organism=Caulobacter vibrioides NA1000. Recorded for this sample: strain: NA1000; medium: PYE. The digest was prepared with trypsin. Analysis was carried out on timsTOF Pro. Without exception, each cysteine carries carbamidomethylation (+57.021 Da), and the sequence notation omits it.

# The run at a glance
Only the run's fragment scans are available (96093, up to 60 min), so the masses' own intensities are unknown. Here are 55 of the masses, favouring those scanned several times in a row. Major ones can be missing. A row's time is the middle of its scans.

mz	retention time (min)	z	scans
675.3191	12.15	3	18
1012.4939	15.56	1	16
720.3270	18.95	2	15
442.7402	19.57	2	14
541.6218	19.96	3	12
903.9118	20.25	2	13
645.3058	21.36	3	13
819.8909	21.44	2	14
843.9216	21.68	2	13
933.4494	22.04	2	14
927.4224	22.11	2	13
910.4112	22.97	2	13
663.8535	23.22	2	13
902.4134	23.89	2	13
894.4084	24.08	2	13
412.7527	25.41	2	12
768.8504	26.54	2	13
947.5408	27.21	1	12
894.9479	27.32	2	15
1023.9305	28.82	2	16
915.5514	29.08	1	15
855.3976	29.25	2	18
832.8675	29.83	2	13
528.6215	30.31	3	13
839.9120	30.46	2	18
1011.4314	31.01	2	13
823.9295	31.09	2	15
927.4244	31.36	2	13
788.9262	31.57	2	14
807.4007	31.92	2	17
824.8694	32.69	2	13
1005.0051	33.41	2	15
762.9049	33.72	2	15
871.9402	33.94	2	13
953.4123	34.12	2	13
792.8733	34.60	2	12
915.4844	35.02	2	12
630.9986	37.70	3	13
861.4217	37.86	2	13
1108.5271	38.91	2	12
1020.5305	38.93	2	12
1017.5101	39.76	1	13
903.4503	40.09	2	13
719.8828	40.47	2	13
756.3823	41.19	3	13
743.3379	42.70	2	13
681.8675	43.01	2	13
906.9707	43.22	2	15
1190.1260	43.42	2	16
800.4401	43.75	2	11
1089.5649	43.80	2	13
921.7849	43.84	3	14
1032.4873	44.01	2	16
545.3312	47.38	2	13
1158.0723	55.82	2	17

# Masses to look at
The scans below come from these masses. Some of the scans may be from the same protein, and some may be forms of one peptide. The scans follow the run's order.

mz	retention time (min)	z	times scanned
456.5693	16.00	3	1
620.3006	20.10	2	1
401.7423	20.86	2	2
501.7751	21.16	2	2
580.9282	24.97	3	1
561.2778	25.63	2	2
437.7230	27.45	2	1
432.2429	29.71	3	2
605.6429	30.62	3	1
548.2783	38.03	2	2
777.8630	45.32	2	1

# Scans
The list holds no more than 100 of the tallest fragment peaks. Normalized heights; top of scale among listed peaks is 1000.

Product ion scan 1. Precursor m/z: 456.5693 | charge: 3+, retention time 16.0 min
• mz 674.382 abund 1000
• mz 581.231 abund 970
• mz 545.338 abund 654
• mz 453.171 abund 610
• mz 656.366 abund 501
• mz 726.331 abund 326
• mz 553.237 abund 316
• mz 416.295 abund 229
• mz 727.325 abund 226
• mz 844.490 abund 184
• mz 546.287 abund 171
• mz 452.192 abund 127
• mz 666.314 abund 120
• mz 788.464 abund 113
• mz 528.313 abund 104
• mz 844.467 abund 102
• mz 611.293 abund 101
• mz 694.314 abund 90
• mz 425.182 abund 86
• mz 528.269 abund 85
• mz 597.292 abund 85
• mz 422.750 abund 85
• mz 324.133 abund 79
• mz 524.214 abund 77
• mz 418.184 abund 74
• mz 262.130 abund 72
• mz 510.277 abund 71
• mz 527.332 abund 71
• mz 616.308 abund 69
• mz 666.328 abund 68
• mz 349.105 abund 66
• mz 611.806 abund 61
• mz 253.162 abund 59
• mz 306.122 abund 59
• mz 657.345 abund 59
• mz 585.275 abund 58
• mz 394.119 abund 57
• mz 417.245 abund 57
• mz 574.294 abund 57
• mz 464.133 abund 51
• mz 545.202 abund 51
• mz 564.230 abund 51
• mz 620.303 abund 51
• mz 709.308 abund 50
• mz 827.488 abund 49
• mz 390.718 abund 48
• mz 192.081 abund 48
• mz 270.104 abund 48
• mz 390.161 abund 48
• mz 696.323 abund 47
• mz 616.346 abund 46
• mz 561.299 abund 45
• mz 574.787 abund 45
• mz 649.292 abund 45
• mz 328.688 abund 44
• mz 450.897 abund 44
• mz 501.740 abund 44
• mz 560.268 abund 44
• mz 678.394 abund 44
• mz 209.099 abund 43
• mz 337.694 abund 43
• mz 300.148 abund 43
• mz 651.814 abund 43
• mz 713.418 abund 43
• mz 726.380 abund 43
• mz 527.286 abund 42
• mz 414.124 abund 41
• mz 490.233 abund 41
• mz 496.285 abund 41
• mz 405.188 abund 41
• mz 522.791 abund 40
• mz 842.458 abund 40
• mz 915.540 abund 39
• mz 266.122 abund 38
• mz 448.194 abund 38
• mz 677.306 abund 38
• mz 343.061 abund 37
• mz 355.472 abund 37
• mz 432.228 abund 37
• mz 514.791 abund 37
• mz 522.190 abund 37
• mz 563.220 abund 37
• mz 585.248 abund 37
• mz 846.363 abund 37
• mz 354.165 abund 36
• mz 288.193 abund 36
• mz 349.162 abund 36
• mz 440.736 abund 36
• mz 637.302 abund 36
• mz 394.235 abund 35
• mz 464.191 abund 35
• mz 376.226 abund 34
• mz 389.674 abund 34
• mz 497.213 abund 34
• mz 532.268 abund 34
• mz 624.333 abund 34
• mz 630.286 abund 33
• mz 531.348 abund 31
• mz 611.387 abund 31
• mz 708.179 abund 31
Annotated peaks:
416.295	y3
545.338	y4
674.382	y5
337.694	y5(2+)
394.235	y6(2+)
844.490	y7
422.750	y7(2+)
915.540	y8
522.791	y9(2+)
324.133	b3
453.171	b4
524.214	b5
581.231	b6
694.314	b7
611.293	b11(2+)
527.332	y4-18
528.313	y4-17
656.366	y5-18
657.345	y5-17
328.688	y5-18(2+)
306.122	b3-18
563.220	b6-18
553.237	a6
666.314	a7
450.897	parent-17(3+)
Candidate: HADEAGLEEIRK - almost certain

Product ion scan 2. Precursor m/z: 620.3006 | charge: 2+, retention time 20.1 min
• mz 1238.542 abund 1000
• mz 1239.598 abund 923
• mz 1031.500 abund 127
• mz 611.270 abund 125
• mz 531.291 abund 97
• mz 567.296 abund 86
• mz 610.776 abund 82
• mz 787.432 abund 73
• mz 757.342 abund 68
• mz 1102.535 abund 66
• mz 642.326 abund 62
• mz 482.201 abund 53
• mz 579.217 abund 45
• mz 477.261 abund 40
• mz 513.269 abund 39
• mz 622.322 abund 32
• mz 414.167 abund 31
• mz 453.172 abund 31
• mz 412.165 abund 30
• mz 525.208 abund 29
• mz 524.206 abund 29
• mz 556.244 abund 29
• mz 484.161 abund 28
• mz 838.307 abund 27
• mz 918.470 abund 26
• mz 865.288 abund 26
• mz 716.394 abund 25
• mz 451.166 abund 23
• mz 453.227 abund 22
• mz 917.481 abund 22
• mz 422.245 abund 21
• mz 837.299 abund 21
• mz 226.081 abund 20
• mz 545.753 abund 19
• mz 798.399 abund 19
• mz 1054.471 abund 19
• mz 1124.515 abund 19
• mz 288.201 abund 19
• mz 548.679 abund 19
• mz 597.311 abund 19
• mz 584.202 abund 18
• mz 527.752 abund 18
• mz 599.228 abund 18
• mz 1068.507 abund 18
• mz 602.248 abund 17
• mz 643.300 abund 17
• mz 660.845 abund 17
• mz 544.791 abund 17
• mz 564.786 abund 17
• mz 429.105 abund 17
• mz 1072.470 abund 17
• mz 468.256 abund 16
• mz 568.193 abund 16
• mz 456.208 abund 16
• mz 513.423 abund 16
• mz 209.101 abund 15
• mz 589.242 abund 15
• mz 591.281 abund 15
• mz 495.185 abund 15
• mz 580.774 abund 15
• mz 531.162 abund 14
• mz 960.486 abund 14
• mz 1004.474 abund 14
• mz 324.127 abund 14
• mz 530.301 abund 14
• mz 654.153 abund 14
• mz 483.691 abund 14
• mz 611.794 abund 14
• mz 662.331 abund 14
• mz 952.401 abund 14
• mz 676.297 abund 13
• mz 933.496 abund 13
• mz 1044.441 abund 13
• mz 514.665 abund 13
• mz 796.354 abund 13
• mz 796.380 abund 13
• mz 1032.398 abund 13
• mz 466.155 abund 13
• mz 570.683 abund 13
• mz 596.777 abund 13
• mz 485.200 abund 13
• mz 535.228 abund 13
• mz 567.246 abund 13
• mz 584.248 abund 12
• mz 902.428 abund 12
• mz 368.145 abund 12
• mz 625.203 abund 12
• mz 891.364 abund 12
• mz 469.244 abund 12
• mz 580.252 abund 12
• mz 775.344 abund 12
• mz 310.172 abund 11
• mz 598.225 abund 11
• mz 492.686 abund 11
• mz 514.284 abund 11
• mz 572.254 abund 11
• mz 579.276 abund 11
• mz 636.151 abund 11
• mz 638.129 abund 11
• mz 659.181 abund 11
Relative to scan 1, the neutral mass is about 128.10 Da lighter. Recurring here: scan 1's b3, b4 and b5. Moved by the same mass: that scan's y3 to 288.201 (y2 here), y7 to 716.394 (y6 here), y8 to 787.432 (y7 here).
Annotated peaks:
288.201	y2
716.394	y6
787.432	y7
1031.500	y9
1102.535	y10
209.101	b2
324.127	b3
453.172	b4
524.206	b5
952.401	b9
676.297	b7-18
611.794	parent-17(2+)
1239.598	parent
Candidate: HADEAGLEEIR - highly likely

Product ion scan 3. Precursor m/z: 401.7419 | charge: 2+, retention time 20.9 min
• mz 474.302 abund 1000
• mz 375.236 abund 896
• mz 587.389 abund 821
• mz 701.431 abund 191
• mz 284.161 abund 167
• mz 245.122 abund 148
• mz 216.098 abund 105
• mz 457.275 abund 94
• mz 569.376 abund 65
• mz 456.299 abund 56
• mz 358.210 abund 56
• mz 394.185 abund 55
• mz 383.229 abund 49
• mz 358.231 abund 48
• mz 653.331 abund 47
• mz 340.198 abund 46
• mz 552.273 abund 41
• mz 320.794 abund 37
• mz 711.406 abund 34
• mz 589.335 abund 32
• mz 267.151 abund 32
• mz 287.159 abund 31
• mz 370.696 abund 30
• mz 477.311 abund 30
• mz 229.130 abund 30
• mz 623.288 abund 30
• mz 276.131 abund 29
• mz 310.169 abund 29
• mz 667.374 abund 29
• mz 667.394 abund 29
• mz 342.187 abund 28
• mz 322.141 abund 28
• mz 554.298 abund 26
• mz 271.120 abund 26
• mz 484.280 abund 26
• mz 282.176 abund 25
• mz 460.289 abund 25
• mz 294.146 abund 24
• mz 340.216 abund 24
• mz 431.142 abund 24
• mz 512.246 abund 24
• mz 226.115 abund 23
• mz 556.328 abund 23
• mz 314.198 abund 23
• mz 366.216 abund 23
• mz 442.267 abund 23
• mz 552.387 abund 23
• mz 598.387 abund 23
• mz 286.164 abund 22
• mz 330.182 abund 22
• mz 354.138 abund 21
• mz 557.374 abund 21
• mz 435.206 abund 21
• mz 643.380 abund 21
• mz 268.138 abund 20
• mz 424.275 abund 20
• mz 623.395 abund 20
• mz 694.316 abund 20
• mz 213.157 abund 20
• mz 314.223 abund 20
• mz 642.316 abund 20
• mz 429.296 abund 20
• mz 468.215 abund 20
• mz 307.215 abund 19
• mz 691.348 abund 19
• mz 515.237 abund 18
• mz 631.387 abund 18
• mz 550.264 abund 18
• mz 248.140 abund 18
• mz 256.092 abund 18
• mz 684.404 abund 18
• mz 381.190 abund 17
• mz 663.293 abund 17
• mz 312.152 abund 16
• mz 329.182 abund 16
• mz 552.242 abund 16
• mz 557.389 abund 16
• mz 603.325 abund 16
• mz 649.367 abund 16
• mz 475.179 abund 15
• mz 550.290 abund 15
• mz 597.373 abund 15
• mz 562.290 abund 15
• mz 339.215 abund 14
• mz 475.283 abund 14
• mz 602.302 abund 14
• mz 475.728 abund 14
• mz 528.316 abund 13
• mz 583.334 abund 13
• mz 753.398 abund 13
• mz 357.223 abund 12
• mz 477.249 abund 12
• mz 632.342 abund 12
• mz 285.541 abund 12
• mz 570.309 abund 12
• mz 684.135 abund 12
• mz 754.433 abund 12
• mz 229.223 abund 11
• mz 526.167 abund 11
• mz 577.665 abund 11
Annotated peaks:
375.236	y3
474.302	y4
587.389	y5
701.431	y6
216.098	b2
329.182	b3
245.122	y2-17
357.223	y3-18
358.210	y3-17
456.299	y4-18
457.275	y4-17
569.376	y5-18
684.404	y6-17
312.152	b3-17
Candidate: TNIVLSR - almost certain

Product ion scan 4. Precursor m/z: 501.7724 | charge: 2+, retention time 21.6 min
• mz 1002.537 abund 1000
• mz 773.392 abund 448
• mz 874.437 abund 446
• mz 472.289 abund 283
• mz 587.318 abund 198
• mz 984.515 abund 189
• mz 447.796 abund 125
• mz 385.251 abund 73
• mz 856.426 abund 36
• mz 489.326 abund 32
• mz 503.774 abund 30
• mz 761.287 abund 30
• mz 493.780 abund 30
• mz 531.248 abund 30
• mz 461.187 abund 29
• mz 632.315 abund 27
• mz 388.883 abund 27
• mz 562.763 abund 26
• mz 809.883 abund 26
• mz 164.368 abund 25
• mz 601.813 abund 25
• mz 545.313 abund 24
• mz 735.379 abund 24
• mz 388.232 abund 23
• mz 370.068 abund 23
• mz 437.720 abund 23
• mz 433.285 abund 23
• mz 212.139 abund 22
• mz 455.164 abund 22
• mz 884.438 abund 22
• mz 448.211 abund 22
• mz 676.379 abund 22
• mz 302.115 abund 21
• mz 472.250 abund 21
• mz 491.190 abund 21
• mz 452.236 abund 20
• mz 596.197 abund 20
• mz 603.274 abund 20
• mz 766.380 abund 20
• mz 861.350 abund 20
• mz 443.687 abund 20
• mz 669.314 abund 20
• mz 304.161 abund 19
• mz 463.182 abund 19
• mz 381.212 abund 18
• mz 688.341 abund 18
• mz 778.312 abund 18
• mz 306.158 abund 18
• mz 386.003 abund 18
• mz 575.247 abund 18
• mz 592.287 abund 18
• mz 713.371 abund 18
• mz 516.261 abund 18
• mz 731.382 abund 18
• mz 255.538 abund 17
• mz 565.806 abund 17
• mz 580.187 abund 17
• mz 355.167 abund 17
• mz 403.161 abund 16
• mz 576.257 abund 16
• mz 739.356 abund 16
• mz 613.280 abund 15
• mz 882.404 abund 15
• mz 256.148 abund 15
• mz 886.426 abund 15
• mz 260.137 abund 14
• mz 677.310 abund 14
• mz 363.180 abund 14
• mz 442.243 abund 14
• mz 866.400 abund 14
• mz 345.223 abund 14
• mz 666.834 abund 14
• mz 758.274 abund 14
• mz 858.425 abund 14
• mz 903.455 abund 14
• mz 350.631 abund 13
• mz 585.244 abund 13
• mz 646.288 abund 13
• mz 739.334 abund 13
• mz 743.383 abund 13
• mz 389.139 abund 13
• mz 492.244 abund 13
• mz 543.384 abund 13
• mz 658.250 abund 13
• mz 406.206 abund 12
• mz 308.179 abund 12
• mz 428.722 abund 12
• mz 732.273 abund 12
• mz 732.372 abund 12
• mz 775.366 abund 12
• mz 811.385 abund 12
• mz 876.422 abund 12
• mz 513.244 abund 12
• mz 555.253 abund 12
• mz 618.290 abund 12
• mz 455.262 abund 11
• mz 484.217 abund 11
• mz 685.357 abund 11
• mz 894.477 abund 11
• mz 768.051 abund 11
Annotated peaks:
385.251	y3
472.289	y4
587.318	y5
773.392	y6
874.437	y7
437.720	y7(2+)
531.248	b4
618.290	b5
731.382	b6
455.262	y4-17
856.426	y7-18
428.722	y7-18(2+)
212.139	b2-18
513.244	b4-18
713.371	b6-18
811.385	b7-17
406.206	b7-17(2+)
388.232	a3
1002.537	parent
403.161	internal TWD
Candidate: KTWDSLPR - almost certain

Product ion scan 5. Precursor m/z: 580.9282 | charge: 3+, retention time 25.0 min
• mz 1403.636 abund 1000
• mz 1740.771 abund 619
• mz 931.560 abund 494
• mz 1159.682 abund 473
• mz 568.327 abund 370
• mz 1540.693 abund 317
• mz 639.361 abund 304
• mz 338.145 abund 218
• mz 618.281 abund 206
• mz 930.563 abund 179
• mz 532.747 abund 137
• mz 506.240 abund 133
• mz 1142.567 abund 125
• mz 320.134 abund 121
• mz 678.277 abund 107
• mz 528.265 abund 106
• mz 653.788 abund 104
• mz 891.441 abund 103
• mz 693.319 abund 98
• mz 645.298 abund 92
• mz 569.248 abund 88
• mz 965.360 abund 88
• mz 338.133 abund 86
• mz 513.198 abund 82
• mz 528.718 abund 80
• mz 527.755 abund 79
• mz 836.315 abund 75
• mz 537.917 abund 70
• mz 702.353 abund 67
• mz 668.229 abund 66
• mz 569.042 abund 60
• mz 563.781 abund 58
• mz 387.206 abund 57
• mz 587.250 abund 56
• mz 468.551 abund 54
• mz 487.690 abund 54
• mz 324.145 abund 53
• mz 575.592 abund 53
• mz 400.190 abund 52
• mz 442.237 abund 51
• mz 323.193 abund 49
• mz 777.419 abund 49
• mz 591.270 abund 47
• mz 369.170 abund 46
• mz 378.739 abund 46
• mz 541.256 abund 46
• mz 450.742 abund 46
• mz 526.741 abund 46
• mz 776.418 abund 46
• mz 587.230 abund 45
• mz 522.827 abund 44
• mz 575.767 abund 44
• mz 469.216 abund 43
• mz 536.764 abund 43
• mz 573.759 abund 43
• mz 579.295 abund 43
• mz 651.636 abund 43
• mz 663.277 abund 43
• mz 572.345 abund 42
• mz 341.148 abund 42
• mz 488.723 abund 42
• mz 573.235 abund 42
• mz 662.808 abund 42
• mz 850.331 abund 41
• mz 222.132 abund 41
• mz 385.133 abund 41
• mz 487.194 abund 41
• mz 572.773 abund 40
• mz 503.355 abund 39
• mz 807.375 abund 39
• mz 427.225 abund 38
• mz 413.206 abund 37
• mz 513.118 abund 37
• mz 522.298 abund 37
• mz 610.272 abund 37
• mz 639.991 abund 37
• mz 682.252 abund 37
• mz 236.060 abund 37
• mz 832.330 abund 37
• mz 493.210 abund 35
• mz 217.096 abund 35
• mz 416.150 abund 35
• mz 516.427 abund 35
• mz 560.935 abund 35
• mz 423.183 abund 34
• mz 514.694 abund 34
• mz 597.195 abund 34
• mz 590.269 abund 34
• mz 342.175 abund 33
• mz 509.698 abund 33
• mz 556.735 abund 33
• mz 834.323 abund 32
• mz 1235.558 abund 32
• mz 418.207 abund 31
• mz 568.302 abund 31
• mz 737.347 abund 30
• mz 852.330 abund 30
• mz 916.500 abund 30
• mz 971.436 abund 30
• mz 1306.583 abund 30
Annotated peaks:
568.327	y4
639.361	y5
776.418	y6
891.441	y7
1235.558	y11
618.281	y11(2+)
1306.583	y12
653.788	y12(2+)
1403.636	y13
468.551	y13(3+)
1540.693	y14
537.917	y15(3+)
338.145	b3
506.240	b5
678.277	b7
850.331	b9
965.360	b10
587.230	b12(2+)
693.319	y13-18(2+)
320.134	b3-18
832.330	b9-18
1740.771	parent
341.148	internal PAGD
Candidate: EAHPAGDGDDHAFVFR - almost certain

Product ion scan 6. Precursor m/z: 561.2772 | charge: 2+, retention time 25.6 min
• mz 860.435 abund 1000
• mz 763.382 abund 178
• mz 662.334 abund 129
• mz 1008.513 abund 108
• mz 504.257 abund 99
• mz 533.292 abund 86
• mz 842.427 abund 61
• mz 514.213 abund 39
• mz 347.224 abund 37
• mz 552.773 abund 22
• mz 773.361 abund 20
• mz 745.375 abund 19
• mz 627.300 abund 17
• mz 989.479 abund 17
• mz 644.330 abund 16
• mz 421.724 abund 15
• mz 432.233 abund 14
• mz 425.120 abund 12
Annotated peaks:
347.224	y3
533.292	y5
662.334	y6
763.382	y7
860.435	y8
504.257	y9(2+)
644.330	y6-18
745.375	y7-18
842.427	y8-18
514.213	internal PTEGE
627.300	internal PTEGEL
Candidate: GGFPTEGELSK - almost certain

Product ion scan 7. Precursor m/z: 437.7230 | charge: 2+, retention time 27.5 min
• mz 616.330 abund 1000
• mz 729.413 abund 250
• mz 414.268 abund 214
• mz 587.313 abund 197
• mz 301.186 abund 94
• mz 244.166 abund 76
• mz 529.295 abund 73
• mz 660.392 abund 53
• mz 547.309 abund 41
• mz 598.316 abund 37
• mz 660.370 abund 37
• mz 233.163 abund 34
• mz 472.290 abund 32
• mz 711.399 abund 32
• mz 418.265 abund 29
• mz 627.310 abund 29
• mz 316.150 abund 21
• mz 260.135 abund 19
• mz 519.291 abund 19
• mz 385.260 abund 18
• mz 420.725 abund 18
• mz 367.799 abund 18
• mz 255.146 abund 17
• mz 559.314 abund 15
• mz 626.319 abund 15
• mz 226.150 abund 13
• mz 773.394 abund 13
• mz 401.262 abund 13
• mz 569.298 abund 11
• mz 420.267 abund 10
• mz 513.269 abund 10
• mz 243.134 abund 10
Compared with scan 4, this peptide measures about 128.10 Da lighter. Shared peaks include that scan's y3, y4, y5 and y6.
Annotated peaks:
385.260	y3
472.290	y4
587.313	y5
773.394	y6
255.146	y2-17
569.298	y5-18
260.135	a2
Candidate: TWDSLPR - highly likely

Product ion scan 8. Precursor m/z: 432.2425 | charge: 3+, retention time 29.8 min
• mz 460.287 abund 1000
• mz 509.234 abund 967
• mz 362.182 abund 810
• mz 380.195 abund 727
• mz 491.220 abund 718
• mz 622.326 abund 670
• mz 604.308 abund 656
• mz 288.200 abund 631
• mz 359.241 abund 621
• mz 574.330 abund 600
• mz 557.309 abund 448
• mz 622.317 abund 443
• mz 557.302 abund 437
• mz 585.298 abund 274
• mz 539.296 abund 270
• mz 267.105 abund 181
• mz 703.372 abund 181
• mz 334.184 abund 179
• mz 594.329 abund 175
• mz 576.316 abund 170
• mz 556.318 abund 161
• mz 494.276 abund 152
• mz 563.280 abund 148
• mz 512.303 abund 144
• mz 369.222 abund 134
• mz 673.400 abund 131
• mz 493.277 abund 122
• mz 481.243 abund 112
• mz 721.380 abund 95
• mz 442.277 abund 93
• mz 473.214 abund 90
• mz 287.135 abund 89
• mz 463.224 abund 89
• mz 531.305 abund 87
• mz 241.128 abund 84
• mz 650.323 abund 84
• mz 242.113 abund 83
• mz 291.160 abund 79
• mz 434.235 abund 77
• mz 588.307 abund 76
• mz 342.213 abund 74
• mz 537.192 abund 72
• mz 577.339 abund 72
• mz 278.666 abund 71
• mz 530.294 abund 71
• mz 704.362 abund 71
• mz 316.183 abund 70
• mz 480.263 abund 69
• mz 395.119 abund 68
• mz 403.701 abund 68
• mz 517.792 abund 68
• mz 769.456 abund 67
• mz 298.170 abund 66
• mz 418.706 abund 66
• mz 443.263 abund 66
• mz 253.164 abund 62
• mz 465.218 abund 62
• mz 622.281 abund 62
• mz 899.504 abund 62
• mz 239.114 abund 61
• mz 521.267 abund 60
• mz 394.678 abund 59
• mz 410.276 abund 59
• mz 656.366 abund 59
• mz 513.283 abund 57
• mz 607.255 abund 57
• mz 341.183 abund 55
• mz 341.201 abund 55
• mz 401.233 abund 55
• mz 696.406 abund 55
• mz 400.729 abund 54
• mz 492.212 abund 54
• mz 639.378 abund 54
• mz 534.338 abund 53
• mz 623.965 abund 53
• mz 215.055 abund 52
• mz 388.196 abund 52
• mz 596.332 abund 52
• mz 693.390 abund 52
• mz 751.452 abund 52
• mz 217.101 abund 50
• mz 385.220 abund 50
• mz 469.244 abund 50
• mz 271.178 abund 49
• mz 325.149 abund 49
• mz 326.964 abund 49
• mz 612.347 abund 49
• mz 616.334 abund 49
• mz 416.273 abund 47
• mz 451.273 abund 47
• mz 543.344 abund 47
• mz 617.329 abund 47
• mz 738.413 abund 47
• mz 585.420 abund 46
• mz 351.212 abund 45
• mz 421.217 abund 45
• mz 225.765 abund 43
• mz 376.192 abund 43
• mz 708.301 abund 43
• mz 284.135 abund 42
Annotated peaks:
288.200	y2
359.241	y3
460.287	y4
574.330	y5
673.400	y6
380.195	b3
509.234	b4
622.317	b5
721.380	b6
271.178	y2-17
342.213	y3-17
442.277	y4-18
443.263	y4-17
556.318	y5-18
557.302	y5-17
278.666	y5-18(2+)
656.366	y6-17
769.456	y7-17
517.792	y9-18(2+)
362.182	b3-18
491.220	b4-18
604.308	b5-18
703.372	b6-18
481.243	a4
693.390	a6
287.135	internal NTA
493.277	internal LHEL
Candidate: ELHELVNTALR - almost certain

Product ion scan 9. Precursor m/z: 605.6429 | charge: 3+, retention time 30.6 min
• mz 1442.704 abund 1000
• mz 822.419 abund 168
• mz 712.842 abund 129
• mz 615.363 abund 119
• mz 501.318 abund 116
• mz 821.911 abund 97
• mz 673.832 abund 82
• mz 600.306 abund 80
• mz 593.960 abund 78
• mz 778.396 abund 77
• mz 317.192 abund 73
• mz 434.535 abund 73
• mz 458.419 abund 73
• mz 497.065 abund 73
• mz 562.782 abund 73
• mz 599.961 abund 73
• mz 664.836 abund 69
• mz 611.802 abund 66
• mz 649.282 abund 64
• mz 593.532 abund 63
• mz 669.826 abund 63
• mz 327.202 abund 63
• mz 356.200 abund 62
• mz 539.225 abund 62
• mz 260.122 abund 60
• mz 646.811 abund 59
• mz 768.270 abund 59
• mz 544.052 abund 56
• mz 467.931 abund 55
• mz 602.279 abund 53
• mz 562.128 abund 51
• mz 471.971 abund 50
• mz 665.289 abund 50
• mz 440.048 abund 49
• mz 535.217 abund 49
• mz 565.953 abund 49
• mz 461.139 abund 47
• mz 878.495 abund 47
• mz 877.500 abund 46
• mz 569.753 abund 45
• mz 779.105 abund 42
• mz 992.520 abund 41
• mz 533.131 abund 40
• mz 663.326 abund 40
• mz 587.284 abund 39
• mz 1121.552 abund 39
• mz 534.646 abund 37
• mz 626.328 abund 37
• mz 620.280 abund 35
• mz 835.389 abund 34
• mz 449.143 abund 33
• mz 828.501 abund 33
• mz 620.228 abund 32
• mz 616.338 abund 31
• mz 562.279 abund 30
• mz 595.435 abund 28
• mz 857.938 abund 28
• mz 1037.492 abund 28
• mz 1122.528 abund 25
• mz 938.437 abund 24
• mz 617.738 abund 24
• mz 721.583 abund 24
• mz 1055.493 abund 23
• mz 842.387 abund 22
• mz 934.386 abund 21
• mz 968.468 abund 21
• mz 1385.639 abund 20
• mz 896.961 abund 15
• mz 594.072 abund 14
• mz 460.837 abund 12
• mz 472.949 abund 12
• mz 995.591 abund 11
Annotated peaks:
317.192	y3
501.318	y5
615.363	y6
877.500	y8
992.520	y9
1121.552	y10
1442.704	y13
778.396	y14(2+)
821.911	y15(2+)
260.122	b3
938.437	b9
1037.492	b10
1385.639	b13
712.842	y13-18(2+)
649.282	b12-17(2+)
599.961	parent-17(3+)
327.202	internal AIAA
665.289	internal PSHEDV
822.419	y15(2+)+i
Candidate: TASIPSHEDVYNAIAAR - almost certain

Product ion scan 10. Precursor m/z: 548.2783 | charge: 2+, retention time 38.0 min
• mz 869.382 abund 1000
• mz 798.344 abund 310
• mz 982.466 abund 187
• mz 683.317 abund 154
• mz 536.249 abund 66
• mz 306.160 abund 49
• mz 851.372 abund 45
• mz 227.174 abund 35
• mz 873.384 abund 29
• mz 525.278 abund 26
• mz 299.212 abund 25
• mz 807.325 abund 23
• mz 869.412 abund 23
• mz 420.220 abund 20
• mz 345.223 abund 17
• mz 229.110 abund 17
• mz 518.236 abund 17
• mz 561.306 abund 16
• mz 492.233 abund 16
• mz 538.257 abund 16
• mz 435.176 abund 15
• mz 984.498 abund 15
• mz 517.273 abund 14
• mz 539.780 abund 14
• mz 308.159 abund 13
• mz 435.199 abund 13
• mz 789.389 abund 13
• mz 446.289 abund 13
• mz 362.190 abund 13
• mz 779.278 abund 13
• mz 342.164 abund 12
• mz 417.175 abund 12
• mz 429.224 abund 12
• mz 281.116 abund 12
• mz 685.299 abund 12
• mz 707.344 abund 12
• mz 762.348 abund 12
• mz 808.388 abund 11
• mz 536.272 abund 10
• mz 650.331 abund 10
Annotated peaks:
306.160	y2
435.199	y3
536.249	y4
683.317	y5
342.164	y5(2+)
798.344	y6
869.382	y7
982.466	y8
227.174	b2
518.236	y4-18
851.372	y7-18
Candidate: LLADFTEMR - almost certain

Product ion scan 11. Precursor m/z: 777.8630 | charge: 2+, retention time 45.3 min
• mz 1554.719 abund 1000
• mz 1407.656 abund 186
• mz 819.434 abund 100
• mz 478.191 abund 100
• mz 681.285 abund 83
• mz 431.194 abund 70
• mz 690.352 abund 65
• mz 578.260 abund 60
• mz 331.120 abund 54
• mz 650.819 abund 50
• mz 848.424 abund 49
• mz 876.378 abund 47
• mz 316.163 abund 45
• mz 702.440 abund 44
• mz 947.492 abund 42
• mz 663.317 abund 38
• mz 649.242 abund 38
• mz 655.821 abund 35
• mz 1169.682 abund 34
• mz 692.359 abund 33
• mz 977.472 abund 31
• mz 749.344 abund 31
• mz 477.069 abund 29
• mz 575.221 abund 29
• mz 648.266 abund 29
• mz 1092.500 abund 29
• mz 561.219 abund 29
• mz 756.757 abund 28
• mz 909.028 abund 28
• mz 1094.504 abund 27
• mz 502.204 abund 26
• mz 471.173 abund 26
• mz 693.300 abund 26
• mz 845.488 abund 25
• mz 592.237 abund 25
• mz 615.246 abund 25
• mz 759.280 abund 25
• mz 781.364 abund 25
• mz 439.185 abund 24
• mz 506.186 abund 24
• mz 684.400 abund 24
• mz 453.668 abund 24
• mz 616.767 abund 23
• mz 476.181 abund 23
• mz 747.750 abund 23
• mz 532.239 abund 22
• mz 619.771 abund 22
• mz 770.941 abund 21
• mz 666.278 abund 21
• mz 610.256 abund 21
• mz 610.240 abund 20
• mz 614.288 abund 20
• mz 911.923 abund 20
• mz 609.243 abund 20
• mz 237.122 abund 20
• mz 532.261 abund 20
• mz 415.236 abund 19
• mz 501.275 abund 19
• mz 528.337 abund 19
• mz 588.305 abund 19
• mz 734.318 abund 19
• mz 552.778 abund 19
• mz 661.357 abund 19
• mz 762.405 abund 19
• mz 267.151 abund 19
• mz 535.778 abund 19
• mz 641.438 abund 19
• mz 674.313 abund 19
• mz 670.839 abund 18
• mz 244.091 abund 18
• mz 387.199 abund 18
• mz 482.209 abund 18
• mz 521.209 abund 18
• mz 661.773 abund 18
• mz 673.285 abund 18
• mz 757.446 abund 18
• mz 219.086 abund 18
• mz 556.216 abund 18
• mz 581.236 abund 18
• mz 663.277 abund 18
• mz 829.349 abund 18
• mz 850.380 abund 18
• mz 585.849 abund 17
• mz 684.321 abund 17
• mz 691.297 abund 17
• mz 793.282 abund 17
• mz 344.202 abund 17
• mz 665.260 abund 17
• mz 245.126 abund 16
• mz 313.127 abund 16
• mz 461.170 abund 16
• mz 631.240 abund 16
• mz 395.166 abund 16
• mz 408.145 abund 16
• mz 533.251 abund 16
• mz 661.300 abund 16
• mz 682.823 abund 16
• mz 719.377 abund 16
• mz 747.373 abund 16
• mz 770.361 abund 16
Annotated peaks:
690.352	y5
848.424	y7
977.472	y8
1092.500	y9
1407.656	y12
245.126	b2
316.163	b3
578.260	b5
1554.719	parent
Candidate: FPAFDESAWTEVR - highly likely

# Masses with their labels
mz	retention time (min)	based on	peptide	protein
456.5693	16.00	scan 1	HADEAGLEEIRK	GntR-family transcriptional regulator (A0A0H3C5M5)
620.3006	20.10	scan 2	HADEAGLEEIR	GntR-family transcriptional regulator (A0A0H3C5M5)
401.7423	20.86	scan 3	TNIVLSR	Dihydrofolate reductase (A0A0H3C9U0)
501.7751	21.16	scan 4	KTWDSLPR	Dihydrofolate reductase (A0A0H3C9U0)
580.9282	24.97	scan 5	EAHPAGDGDDHAFVFR	Dihydrofolate reductase (A0A0H3C9U0)
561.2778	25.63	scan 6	GGFPTEGELSK	GntR-family transcriptional regulator (A0A0H3C5M5)
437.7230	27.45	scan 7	TWDSLPR	Dihydrofolate reductase (A0A0H3C9U0)
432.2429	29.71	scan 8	ELHELVNTALR	GntR-family transcriptional regulator (A0A0H3C5M5)
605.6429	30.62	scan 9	TASIPSHEDVYNAIAAR	GntR-family transcriptional regulator (A0A0H3C5M5)
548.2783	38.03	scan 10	LLADFTEMR	GntR-family transcriptional regulator (A0A0H3C5M5)
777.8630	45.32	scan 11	FPAFDESAWTEVR	Dihydrofolate reductase (A0A0H3C9U0)

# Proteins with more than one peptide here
- Scans 1, 2, 6, 8, 9 and 10: 6 peptides of GntR-family transcriptional regulator (CCNA_00824, A0A0H3C5M5). These scans cover residues 29-39, 97-105, 119-130, 167-177 and 190-206 of its 242 residues.
- Scans 3, 4, 5, 7 and 11: 5 peptides of Dihydrofolate reductase (CCNA_02210, A0A0H3C9U0). These scans cover residues 49-56, 63-69, 137-149 and 151-166 of its 171 residues.